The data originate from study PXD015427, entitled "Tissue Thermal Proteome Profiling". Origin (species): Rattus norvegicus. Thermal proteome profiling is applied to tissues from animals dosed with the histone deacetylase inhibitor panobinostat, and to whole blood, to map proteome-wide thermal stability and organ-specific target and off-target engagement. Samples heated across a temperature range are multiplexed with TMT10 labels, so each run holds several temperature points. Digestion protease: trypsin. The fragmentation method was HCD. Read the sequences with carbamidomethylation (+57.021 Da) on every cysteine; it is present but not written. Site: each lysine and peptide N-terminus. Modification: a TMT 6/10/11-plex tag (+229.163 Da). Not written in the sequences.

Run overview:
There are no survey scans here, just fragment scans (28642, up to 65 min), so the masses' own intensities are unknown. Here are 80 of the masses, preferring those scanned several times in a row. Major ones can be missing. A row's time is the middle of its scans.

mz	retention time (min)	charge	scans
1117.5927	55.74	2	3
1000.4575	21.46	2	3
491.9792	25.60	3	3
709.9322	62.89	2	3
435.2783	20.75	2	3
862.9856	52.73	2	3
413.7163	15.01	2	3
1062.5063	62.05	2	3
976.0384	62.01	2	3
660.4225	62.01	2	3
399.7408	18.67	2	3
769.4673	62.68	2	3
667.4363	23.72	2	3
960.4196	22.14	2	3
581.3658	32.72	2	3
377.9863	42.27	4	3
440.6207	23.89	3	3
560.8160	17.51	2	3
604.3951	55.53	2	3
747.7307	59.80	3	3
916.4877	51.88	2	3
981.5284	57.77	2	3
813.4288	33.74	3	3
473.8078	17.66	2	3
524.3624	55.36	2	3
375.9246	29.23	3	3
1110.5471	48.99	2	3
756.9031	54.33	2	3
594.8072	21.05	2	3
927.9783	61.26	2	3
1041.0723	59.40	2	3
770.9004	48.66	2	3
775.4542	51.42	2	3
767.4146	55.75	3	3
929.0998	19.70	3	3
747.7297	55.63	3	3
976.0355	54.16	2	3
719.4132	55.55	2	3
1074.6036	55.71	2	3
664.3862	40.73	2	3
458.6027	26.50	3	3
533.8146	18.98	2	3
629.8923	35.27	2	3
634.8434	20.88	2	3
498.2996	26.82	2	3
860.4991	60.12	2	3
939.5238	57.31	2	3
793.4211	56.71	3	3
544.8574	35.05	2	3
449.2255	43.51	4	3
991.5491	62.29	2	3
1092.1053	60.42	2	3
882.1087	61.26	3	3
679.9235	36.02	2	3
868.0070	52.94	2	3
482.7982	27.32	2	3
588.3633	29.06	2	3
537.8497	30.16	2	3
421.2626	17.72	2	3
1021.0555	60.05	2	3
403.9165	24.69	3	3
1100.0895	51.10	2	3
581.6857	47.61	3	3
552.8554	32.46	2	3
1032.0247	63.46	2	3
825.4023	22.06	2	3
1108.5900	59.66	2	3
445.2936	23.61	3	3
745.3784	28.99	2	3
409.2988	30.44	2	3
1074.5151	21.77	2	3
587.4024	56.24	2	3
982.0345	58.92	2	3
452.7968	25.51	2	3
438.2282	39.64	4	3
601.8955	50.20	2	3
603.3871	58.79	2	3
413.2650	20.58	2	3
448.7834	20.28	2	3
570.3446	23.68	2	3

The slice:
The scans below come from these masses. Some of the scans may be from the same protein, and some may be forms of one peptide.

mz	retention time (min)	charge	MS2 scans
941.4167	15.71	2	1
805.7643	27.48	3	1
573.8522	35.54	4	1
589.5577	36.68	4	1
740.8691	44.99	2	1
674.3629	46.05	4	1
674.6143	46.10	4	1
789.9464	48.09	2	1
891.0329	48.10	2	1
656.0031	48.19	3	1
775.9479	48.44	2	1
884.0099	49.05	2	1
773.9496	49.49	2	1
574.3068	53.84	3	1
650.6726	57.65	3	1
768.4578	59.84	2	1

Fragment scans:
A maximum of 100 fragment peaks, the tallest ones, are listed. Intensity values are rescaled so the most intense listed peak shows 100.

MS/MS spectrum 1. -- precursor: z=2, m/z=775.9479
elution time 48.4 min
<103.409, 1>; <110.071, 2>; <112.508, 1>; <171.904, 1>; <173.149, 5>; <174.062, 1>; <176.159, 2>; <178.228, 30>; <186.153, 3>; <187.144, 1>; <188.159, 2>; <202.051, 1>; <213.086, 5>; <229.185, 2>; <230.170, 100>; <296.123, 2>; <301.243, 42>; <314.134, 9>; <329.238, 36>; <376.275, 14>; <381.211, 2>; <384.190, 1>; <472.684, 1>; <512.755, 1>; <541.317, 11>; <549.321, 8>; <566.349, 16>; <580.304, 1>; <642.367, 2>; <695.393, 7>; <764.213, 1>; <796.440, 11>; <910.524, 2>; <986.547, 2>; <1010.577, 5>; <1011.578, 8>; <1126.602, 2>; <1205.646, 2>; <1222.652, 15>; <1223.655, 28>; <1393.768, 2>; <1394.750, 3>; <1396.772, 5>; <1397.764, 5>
Peak assignments:
230.170 → whole tag
301.243 → a1
329.238 → b1
566.349 → y2
1222.652 → y8
376.275 → y1
541.317 → b3
796.440 → y4
314.134 → int(PDT)
549.321 → y2-17
695.393 → y3
213.086 → int(PD)
1010.577 → y6
296.123 → int(PDT-18)
642.367 → b4
Peptide matches:
  VPDTITEW[+3.9949]K - fairly confident, 90%
Source protein: Alpha-1-inhibitor 3 (A1i3, P14046) (or a close relative)

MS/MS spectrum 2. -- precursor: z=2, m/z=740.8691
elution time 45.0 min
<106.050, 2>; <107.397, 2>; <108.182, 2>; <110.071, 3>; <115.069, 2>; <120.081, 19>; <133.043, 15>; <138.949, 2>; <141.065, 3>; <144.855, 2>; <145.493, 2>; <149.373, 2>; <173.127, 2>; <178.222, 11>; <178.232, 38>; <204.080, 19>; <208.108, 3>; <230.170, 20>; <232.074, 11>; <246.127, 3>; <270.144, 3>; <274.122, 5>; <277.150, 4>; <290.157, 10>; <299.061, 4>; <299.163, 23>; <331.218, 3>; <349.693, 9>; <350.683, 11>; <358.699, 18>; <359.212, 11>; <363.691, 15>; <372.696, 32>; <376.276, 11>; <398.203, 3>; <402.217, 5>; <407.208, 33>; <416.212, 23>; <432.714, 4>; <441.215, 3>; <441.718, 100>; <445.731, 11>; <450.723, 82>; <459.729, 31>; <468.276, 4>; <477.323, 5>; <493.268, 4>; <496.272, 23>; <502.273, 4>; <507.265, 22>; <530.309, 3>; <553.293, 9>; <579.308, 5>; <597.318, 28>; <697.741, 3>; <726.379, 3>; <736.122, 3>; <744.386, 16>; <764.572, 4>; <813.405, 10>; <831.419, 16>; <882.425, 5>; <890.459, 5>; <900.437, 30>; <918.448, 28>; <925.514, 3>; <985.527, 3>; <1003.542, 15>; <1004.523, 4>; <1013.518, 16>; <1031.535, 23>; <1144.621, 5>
Peak assignments:
450.723 → b6-18^2+
407.208 → b5-18^2+
459.729 → b6^2+
900.437 → b6-18
918.448 → b6
597.318 → b3
416.212 → b5^2+
496.272 → b2
1031.535 → b7
507.265 → b7-18^2+
230.170 → whole tag
204.080 → int(CA-28)
120.081 → Imm-F
1013.518 → b7-18
744.386 → b4
831.419 → b5
133.043 → Imm-C(cam)
1003.542 → a7
232.074 → int(CA)
359.212 → b1
813.405 → b5-18
274.122 → int(LC)
890.459 → a6
579.308 → b3-18
1144.621 → b8
468.276 → a2
331.218 → a1
726.379 → b4-18
246.127 → int(LC-28)
110.071 → Imm-H
106.050 → y1
Peptide matches:
  EHTFSSLLCAS - confident, 99%
Source protein: Alpha-1-inhibitor 3 (A1i3, P14046) (or a close relative)

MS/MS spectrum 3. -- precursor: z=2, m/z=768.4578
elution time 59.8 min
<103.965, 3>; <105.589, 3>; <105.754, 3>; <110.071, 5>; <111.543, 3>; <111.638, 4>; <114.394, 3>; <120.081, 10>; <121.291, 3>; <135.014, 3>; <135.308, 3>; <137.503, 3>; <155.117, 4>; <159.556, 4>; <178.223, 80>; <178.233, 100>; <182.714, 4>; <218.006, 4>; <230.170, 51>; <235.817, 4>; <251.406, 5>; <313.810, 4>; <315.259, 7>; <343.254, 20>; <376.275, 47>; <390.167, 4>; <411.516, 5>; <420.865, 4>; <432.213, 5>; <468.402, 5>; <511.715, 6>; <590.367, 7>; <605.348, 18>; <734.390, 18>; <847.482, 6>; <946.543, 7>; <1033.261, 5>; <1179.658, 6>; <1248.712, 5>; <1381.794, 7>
Peak assignments:
230.170 → whole tag
376.275 → y1
343.254 → b1
605.348 → b3
734.390 → b4
120.081 → Imm-F
315.259 → a1
590.367 → y3
946.543 → b6
847.482 → b5
Peptide matches:
  LFDELVVDK - confident, 99%
Source protein: Alpha-1-inhibitor 3 (A1i3, P14046) (or a close relative)

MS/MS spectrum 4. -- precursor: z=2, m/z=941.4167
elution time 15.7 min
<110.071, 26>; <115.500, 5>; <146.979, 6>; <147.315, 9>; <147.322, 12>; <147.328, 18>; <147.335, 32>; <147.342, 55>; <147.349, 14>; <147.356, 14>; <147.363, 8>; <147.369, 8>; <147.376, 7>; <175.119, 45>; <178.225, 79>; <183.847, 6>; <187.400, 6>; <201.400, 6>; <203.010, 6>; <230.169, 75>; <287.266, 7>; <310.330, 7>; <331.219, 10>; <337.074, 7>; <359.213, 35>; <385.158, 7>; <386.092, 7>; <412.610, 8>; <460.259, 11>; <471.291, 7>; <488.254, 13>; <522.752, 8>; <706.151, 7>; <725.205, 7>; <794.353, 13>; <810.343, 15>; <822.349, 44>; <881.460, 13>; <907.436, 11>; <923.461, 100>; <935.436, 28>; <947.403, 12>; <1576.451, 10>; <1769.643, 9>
Peak assignments:
230.169 → whole tag
175.119 → y1
822.349 → b5
359.213 → b1
935.436 → b6
110.071 → Imm-H
810.343 → y7
794.353 → a5
488.254 → b2
947.403 → y8
460.259 → a2
907.436 → a6
331.219 → a1
Peptide matches:
  EESSCIHSSCTAER - fairly confident, 90%
Source protein: Alpha-1-inhibitor 3 (A1i3, P14046) (or a close relative)

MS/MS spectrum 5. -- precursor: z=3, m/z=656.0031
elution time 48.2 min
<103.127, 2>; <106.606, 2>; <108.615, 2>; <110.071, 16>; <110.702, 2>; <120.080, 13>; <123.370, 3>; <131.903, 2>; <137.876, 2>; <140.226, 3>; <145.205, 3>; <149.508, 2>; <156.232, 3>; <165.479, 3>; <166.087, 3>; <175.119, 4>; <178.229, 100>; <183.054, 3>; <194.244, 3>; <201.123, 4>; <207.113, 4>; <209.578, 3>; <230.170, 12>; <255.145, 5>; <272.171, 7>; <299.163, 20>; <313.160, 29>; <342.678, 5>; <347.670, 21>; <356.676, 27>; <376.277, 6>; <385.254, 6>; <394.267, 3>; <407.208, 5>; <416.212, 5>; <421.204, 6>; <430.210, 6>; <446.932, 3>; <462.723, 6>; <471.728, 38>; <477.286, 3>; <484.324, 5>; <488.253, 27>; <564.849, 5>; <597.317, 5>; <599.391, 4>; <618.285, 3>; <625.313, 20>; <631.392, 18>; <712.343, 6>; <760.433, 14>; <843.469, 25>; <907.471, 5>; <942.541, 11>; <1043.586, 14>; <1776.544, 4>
Peak assignments:
471.728 → b6-18^2+
313.160 → b3^2+
356.676 → b4^2+
488.253 → b2
843.469 → y7-64
347.670 → b4-18^2+
625.313 → b3
631.392 → y5
110.071 → Imm-H
1043.586 → y9-64
760.433 → y6
120.080 → Imm-F
230.170 → whole tag
942.541 → y8-64
272.171 → y2
712.343 → b4
385.254 → y3
430.210 → b5^2+
421.204 → b5-18^2+
597.317 → a3
255.145 → y2-17
484.324 → y4
907.471 → y7
201.123 → int(TV)
175.119 → y1
Peptide matches:
  EEHSFTVM[+15.9949]EFVLPR - confident, 99%
Source protein: Alpha-1-inhibitor 3 (A1i3, P14046) (or a close relative)

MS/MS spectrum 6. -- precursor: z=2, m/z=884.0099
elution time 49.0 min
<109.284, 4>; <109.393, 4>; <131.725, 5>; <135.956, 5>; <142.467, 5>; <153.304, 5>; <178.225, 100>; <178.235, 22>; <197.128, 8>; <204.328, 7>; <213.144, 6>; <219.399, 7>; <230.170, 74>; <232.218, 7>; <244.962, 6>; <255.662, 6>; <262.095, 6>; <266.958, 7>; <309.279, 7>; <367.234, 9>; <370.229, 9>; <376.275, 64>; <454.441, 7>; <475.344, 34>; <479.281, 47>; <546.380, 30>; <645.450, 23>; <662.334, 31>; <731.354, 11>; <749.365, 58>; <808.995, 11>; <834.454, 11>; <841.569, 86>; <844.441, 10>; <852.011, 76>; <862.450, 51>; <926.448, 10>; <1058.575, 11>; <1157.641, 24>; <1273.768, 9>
Peak assignments:
841.569 → y6
852.011 → precursor-64^2+
230.170 → whole tag
376.275 → y1
749.365 → b5-64
862.450 → b6-64
475.344 → y2
662.334 → b4-64
546.380 → y3
1157.641 → b9-64
645.450 → y4
1058.575 → b8-64
926.448 → b6
370.229 → b2-64
367.234 → int(PVVA)
Peptide matches:
  GM[+15.9949]YESLPVVAVK - fairly confident, 90%
Source protein: Alpha-1-inhibitor 3 (A1i3, P14046)

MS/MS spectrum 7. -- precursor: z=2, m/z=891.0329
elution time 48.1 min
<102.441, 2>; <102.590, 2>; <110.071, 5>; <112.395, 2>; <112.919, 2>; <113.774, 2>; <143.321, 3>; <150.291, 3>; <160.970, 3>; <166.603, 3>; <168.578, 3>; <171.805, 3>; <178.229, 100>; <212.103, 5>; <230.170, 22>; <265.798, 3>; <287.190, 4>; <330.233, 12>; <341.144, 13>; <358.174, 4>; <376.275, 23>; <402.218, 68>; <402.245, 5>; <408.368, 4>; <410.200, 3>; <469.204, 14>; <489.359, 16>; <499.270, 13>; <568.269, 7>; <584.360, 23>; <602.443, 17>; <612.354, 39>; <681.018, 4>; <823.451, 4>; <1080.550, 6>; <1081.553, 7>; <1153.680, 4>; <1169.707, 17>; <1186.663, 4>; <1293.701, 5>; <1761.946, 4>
Peak assignments:
402.218 → b2
612.354 → b4
376.275 → y1
584.360 → a4
230.170 → whole tag
1169.707 → y8
602.443 → y3
489.359 → y2
469.204 → int(PNEQ)
499.270 → b3
341.144 → int(PNE)
1081.553 → b8 13C
568.269 → int(PNEQV)
1080.550 → b8
212.103 → int(PN)
287.190 → b1
823.451 → b6
Peptide matches:
  GDPIPNEQVLIK - confident, 99%
Source protein: Alpha-1-inhibitor 3 (A1i3, P14046)

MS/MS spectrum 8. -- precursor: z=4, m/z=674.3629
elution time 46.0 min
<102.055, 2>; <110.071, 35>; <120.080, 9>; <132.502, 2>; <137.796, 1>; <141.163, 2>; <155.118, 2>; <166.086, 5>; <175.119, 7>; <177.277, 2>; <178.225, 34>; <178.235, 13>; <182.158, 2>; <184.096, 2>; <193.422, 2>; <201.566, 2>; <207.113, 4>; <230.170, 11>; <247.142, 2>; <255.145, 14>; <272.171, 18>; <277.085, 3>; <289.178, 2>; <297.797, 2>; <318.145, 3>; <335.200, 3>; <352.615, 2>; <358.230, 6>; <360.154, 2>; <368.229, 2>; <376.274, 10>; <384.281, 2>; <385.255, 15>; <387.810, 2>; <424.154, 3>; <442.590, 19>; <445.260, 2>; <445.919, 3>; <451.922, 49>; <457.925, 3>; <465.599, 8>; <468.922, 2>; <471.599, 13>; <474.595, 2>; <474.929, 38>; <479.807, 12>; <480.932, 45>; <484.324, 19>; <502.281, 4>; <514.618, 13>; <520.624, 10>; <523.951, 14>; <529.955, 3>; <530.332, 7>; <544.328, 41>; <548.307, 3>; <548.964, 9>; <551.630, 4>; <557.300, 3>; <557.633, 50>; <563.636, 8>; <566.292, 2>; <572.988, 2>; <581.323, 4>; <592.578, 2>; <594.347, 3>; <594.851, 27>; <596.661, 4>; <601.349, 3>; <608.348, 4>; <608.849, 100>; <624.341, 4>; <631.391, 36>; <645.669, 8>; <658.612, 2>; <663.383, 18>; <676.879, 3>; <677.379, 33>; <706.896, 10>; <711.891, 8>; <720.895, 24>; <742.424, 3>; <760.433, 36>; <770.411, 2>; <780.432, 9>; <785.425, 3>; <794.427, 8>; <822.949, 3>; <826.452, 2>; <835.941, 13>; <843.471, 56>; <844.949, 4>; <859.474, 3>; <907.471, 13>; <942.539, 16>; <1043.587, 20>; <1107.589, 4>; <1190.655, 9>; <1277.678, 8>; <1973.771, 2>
Relative to scan 5, this peptide measures about 728.44 Da heavier. Shared peaks include that scan's y1, y2, y3, y4, y5, y6 and y7. Shifted by that mass, divided by the ion's charge: scan 5's b3^2+ to 677.379 (b8^2+ here), b4^2+ to 720.895 (b9^2+ here), b5^2+ to 794.427 (b10^2+ here).
Peak assignments:
608.849 → b7^2+
843.471 → y7-64
451.922 → b8^3+
480.932 → b9^3+
544.328 → b6^2+
760.433 → y6
631.391 → y5
110.071 → Imm-H
677.379 → b8^2+
720.895 → b9^2+
1043.587 → y9-64
484.324 → y4
272.171 → y2
942.539 → y8-64
385.255 → y3
255.145 → y2-17
907.471 → y7
835.941 → b11-18^2+
479.807 → b5^2+
230.170 → whole tag
120.080 → Imm-F
1190.655 → y10-64
794.427 → b10^2+
1277.678 → y11-64
645.669 → b13^3+
711.891 → b9-18^2+
563.636 → b11^3+
175.119 → y1
358.230 → b1
844.949 → b11^2+
596.661 → b12^3+
1107.589 → y9
502.281 → b3
742.424 → y6-18
529.955 → b10^3+
601.349 → b4
424.154 → int(M[+15.9949]EF)
277.085 → int(M[+15.9949]E)
785.425 → b10-18^2+
445.260 → b2
368.229 → y3-17
247.142 → int(FV)
102.055 → Imm-E
Peptide matches:
  QSGVKEEHSFTVM[+15.9949]EFVLPR - confident, 99%
Source protein: Alpha-1-inhibitor 3 (A1i3, P14046) (or a close relative)

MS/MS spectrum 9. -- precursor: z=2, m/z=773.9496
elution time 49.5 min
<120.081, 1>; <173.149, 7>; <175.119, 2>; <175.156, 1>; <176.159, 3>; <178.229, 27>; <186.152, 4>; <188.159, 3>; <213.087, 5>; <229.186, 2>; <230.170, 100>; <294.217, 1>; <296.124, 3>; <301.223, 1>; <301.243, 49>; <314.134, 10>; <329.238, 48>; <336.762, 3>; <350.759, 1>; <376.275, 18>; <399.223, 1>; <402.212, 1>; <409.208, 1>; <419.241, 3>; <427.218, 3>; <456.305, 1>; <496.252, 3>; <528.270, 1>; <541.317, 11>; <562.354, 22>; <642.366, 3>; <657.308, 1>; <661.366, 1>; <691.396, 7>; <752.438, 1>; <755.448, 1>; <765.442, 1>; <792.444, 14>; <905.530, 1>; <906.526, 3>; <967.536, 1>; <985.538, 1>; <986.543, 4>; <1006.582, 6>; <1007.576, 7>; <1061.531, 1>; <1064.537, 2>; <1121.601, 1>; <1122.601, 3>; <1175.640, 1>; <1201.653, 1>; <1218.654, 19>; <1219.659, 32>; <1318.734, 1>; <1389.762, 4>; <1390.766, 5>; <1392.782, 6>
Compared with scan 1, this peptide measures about 4.00 Da lighter. Recurring here: that scan's b1, b3, b4 and y1. Moved by the same mass: scan 1's y2 to 562.354, y3 to 691.396, y4 to 792.444, y6 to 1006.582, y8 to 1218.654.
Peak assignments:
230.170 → whole tag
301.243 → a1
329.238 → b1
562.354 → y2
1218.654 → y8
376.275 → y1
792.444 → y4
541.317 → b3
314.134 → int(PDT)
691.396 → y3
1006.582 → y6
213.087 → int(PD)
296.124 → int(PDT-18)
642.366 → b4
427.218 → int(PDTI)
657.308 → int(PDTITE)
985.538 → b7
1121.601 → y7
755.448 → b5
905.530 → y5
967.536 → b7-18
Peptide matches:
  VPDTITEWK - confident, 99%
Source protein: Alpha-1-inhibitor 3 (A1i3, P14046) (or a close relative)

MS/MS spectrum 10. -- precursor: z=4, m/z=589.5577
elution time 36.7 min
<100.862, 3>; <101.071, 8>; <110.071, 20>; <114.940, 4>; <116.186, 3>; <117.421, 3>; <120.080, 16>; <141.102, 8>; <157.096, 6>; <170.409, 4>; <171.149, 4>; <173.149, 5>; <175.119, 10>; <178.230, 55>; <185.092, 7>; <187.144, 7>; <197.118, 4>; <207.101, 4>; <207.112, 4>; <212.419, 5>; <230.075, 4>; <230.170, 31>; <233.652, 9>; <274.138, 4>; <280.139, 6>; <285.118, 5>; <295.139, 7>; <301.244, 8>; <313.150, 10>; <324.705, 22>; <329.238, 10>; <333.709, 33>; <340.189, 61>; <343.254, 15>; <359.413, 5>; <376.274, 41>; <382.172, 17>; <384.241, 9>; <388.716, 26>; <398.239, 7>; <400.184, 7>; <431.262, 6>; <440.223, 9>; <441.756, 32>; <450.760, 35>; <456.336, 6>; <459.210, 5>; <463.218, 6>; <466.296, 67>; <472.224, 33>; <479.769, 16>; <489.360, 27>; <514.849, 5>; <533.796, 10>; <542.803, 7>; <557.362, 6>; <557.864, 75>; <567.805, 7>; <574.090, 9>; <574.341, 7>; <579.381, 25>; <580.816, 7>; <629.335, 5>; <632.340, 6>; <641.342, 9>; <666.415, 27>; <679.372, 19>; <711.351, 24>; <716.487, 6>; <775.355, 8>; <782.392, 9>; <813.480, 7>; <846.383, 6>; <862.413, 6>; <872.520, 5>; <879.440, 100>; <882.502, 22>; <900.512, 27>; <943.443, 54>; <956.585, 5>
Peak assignments:
879.440 → y8-64
466.296 → b2
943.443 → y8
450.760 → b6^2+
472.224 → y8^2+
333.709 → b4^2+
441.756 → b6-18^2+
230.170 → whole tag
666.415 → b4
900.512 → b6
579.381 → b3
711.351 → y6-64
882.502 → b6-18
324.705 → b4-18^2+
110.071 → Imm-H
120.080 → Imm-F
329.238 → b1
313.150 → int(PSQ)
175.119 → y1
533.796 → b8-18^2+
233.652 → b2^2+
641.342 → b10-18^2+
440.223 → y8-64^2+
782.392 → y7-64
101.071 → Imm-Q
301.244 → a1
775.355 → y6
185.092 → int(SP)
400.184 → int(SPSQ)
295.139 → int(PSQ-18)
398.239 → b5-18^2+
542.803 → b8^2+
813.480 → b5
846.383 → y7
157.096 → int(SP-28)
463.218 → y8-18^2+
459.210 → y3
872.520 → a6
Peptide matches:
  VHLSFSPSQSLPASQTHM[+15.9949]R - confident, 99%
Source protein: Alpha-1-inhibitor 3 (A1i3, P14046) (or a close relative)

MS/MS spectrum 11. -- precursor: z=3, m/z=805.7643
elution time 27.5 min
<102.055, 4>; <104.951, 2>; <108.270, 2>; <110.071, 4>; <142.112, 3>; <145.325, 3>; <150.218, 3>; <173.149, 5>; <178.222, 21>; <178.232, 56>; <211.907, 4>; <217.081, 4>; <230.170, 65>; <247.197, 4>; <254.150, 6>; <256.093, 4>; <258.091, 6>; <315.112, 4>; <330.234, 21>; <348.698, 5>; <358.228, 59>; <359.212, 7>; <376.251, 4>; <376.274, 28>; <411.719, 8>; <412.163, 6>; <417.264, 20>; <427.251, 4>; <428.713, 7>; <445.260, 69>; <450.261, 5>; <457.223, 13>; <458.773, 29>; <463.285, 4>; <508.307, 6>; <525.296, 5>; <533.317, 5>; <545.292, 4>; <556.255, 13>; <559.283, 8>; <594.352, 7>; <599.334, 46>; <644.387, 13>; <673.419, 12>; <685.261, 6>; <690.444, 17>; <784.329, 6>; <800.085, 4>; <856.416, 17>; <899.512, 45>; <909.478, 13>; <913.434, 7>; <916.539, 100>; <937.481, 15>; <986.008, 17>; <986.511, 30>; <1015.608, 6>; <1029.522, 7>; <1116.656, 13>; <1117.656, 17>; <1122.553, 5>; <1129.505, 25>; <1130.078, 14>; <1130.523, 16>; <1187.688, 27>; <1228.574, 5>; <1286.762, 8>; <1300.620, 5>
Peak assignments:
916.539 → y6
445.260 → b2
230.170 → whole tag
358.228 → b1
599.334 → b4
899.512 → y6-17
986.511 → y17^2+ 13C
458.773 → y6^2+
376.274 → y1
1187.688 → y9
1129.505 → b9
330.234 → a1
417.264 → a2
690.444 → y4
986.008 → y17^2+
1117.656 → y8 13C
856.416 → b6
937.481 → y16^2+
1116.656 → y8
673.419 → y4-17
1286.762 → y10
913.434 → b7
1029.522 → y18^2+
594.352 → y9^2+
258.091 → int(PC)
1015.608 → y7
412.163 → int(PGPC)
508.307 → y7^2+
1228.574 → b10
450.261 → y6-17^2+
800.085 → precursor-17^3+
427.251 → b2-18
102.055 → Imm-E
315.112 → int(GPC)
217.081 → int(SE)
Peptide matches:
  QSPGPCGSEVATVPETGRK - confident, 99%
Source protein: Alpha-1-inhibitor 3 (A1i3, P14046)

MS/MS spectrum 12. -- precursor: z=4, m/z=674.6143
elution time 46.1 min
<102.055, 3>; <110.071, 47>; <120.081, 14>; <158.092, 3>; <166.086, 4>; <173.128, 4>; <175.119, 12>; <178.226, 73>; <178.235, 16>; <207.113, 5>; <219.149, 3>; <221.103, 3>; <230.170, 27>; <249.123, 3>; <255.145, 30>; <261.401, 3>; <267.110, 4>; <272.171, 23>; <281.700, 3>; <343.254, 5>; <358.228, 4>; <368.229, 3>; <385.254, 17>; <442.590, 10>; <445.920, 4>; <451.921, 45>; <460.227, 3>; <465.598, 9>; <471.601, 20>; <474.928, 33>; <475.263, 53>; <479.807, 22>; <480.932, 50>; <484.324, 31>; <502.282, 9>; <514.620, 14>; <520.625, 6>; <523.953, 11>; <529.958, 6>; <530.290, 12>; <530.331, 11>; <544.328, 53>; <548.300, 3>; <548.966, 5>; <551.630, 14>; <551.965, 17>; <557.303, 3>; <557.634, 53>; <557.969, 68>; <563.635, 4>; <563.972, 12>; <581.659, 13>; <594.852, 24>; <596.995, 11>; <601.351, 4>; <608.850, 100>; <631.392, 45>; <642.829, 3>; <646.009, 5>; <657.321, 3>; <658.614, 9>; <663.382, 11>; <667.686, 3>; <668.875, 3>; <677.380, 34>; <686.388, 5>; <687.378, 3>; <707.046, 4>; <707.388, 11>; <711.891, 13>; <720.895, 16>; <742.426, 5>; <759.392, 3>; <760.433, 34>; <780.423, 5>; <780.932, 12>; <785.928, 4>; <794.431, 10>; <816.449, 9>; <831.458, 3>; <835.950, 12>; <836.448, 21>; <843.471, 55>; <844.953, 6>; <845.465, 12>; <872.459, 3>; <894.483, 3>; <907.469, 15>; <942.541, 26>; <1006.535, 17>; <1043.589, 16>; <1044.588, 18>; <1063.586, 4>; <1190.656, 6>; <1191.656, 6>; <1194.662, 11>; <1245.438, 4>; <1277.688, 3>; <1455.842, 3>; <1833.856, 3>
Peak assignments:
608.850 → b7^2+
843.471 → y7-64
544.328 → b6^2+
480.932 → b9^3+
110.071 → Imm-H
631.392 → y5
451.921 → b8^3+
677.380 → b8^2+
760.433 → y6
484.324 → y4
255.145 → y2-17
230.170 → whole tag
942.541 → y8-64
272.171 → y2
479.807 → b5^2+
836.448 → b11-18^2+ 13C
1044.588 → y9-64 13C
1006.535 → y8
385.254 → y3
1043.589 → y9-64
720.895 → b9^2+
907.469 → y7
120.081 → Imm-F
711.891 → b9-18^2+
835.950 → b11-18^2+
175.119 → y1
530.290 → b10^3+ 13C
563.972 → b11^3+ 13C
794.431 → b10^2+
502.282 → b3
844.953 → b11^2+
1191.656 → y10-64 13C
529.958 → b10^3+
1190.656 → y10-64
742.426 → y6-18
601.351 → b4
563.635 → b11^3+
267.110 → int(EH)
358.228 → b1
1277.688 → y11-64
368.229 → y3-17
894.483 → b12^2+
249.123 → int(FT)
102.055 → Imm-E
158.092 → y1-17
Peptide matches:
  QSGVKEEHSFTVM[+15.9949]EFVLPR picked at isotope +1 - confident, 99%
Source protein: Alpha-1-inhibitor 3 (A1i3, P14046) (or a close relative)

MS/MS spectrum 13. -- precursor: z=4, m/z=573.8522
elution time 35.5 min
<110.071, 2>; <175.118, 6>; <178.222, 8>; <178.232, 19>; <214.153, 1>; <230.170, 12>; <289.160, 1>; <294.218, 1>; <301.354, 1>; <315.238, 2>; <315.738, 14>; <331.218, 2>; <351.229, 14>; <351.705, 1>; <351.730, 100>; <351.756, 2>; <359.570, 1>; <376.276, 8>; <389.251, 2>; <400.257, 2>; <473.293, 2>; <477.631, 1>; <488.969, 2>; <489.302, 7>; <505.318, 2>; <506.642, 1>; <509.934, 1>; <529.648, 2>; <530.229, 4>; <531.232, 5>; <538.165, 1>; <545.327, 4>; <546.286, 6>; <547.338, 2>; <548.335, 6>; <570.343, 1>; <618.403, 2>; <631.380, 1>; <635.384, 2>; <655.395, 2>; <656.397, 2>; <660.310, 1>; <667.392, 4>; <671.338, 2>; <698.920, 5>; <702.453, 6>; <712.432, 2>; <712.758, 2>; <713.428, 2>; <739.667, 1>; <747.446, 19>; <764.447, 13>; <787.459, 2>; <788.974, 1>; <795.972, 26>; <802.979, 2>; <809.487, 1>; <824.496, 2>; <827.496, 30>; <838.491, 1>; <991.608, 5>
Peak assignments:
351.730 → b2^2+
827.496 → y7
795.972 → y12^2+
747.446 → y11^2+
764.447 → int(PPPKD)
230.170 → whole tag
489.302 → b7^3+
175.118 → y1
702.453 → b2
698.920 → y10^2+
667.392 → int(PPKD)
712.432 → y6-18
400.257 → b3^2+
389.251 → y3
635.384 → b11^3+
473.293 → int(KD)
787.459 → y12-17^2+
570.343 → int(PKD)
294.218 → b1^2+
809.487 → y7-18
631.380 → y5
Peptide matches:
  KDPPPKDPVIETIR - confident, 99%
Source protein: Alpha-1-inhibitor 3 (A1i3, P14046) (or a close relative)

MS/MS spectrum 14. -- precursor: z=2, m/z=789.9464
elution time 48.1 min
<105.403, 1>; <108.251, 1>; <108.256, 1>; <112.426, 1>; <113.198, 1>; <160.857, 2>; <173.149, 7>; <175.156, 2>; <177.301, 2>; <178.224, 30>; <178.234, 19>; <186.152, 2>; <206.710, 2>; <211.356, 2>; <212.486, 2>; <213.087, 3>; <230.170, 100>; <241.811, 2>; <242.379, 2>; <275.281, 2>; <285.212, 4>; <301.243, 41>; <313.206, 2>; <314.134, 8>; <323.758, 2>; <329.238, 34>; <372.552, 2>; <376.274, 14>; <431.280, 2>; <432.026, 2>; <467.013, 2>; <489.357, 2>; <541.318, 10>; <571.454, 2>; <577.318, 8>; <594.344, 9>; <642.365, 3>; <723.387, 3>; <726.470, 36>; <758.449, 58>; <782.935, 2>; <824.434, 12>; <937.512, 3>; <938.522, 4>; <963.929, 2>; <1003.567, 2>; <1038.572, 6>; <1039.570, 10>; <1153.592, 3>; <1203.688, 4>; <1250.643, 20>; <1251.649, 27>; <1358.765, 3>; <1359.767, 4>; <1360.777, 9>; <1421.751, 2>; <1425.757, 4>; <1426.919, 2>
Against scan 9, this peptide measures about 31.99 Da heavier. Shared peaks include that scan's b1, b3, b4 and y1. Moved by the same mass: that scan's y2 to 594.344, y3 to 723.387, y4 to 824.434, y5 to 937.512, y6 to 1038.572.
Peak assignments:
230.170 → whole tag
301.243 → a1
329.238 → b1
1251.649 → y8 13C
1250.643 → y8
376.274 → y1
824.434 → y4
541.318 → b3
594.344 → y2
577.318 → y2-17
314.134 → int(PDT)
1038.572 → y6
723.387 → y3
642.365 → b4
937.512 → y5
1153.592 → y7
Peptide matches:
  VPDTITEW[+31.9898]K - fairly confident, 90%
Source protein: Alpha-1-inhibitor 3 (A1i3, P14046) (or a close relative)

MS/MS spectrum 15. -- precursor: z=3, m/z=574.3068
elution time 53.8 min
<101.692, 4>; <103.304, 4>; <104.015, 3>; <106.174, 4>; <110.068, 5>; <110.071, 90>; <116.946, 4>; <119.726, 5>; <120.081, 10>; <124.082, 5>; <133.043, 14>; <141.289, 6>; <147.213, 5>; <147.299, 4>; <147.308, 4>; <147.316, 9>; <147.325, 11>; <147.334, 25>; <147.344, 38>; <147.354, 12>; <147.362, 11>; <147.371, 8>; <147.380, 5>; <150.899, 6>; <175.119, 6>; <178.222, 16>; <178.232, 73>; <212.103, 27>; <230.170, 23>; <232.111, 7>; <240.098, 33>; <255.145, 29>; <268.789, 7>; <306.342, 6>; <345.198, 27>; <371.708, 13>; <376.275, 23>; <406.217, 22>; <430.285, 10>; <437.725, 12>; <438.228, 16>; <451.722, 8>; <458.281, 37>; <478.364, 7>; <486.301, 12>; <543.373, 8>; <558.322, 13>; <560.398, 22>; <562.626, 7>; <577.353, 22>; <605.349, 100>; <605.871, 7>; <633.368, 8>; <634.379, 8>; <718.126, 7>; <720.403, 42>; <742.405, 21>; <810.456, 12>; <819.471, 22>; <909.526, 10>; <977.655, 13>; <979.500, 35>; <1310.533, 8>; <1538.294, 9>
Peak assignments:
605.349 → b3
110.071 → Imm-H
720.403 → y6
458.281 → b2
979.500 → y8
255.145 → y2-17
345.198 → b1
230.170 → whole tag
819.471 → y7
577.353 → a3
742.405 → b4
133.043 → Imm-C(cam)
371.708 → b4^2+
486.301 → y4
430.285 → a2
120.081 → Imm-F
633.368 → y5
451.722 → b5^2+
175.119 → y1
Peptide matches:
  DLFHCVSFTIPR - tentative, 60%
  DLFHCVSFTLPR - tentative, 40%
The sequence fits with Ile and with Leu.
Source protein: Alpha-1-inhibitor 3 (A1i3, P14046)

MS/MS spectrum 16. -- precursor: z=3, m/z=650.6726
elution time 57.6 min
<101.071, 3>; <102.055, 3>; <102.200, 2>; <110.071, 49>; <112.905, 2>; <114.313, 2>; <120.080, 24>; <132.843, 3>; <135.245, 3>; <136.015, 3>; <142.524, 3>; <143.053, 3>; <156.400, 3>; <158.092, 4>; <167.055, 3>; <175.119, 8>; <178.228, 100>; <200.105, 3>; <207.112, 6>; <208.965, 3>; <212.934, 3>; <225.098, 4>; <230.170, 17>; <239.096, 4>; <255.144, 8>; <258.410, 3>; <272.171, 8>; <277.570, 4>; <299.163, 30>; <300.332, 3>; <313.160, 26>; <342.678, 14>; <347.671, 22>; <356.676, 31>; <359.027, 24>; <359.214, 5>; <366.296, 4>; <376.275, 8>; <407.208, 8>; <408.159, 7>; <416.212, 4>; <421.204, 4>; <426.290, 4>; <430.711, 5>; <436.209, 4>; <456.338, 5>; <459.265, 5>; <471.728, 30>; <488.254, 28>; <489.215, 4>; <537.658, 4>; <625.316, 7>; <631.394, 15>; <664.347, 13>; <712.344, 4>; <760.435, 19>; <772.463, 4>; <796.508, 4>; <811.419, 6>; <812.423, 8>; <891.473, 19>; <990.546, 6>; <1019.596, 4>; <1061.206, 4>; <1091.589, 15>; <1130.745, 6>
Compared with scan 5, the neutral mass is about 15.99 Da lighter. Shared peaks include scan 5's b3, b3^2+, b4, b4^2+, y1, y2, y5 and y6. Shifted by that mass: scan 5's y7 to 891.473.
Peak assignments:
110.071 → Imm-H
356.676 → b4^2+
471.728 → b6-18^2+
488.254 → b2
313.160 → b3^2+
120.080 → Imm-F
347.671 → b4-18^2+
891.473 → y7
760.435 → y6
230.170 → whole tag
631.394 → y5
1091.589 → y9
272.171 → y2
175.119 → y1
255.144 → y2-17
408.159 → int(MEF)
625.316 → b3
990.546 → y8
359.214 → b1
712.344 → b4
225.098 → int(HS)
421.204 → b5-18^2+
158.092 → y1-17
102.055 → Imm-E
Peptide matches:
  EEHSFTVMEFVLPR - confident, 99%
Source protein: Alpha-1-inhibitor 3 (A1i3, P14046) (or a close relative)

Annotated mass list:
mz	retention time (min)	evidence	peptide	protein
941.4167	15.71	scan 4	EESSCIHSSCTAER	A1i3 (or a close relative)
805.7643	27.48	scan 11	QSPGPCGSEVATVPETGRK	A1i3
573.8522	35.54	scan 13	KDPPPKDPVIETIR	A1i3 (or a close relative)
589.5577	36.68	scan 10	VHLSFSPSQSLPASQTHM[+15.9949]R	A1i3 (or a close relative)
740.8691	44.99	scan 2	EHTFSSLLCAS	A1i3 (or a close relative)
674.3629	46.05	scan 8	QSGVKEEHSFTVM[+15.9949]EFVLPR	A1i3 (or a close relative)
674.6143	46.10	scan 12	QSGVKEEHSFTVM[+15.9949]EFVLPR picked at isotope +1	A1i3 (or a close relative)
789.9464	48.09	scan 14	VPDTITEW[+31.9898]K	A1i3 (or a close relative)
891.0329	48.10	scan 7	GDPIPNEQVLIK	A1i3
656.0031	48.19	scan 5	EEHSFTVM[+15.9949]EFVLPR	A1i3 (or a close relative)
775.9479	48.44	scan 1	VPDTITEW[+3.9949]K	A1i3 (or a close relative)
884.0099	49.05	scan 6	GM[+15.9949]YESLPVVAVK	A1i3
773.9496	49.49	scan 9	VPDTITEWK	A1i3 (or a close relative)
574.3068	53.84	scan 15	DLFHCVSFTIPR (I or L uncertain)	A1i3
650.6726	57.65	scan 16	EEHSFTVMEFVLPR	A1i3 (or a close relative)
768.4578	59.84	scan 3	LFDELVVDK	A1i3 (or a close relative)

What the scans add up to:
- Scans 1, 2, 3, 4, 5, 6, 7, 8, 9, 10, 11, 12, 13, 14, 15 and 16: 12 peptides of Alpha-1-inhibitor 3 (A1i3, P14046). These scans cover residues 73-93, 210-228, 374-385, 425-438, 568-586, 701-712, 722-735, 761-769, 881-899 and 916-926 of its 1477 residues. 8 of the peptides could also come from a close relative.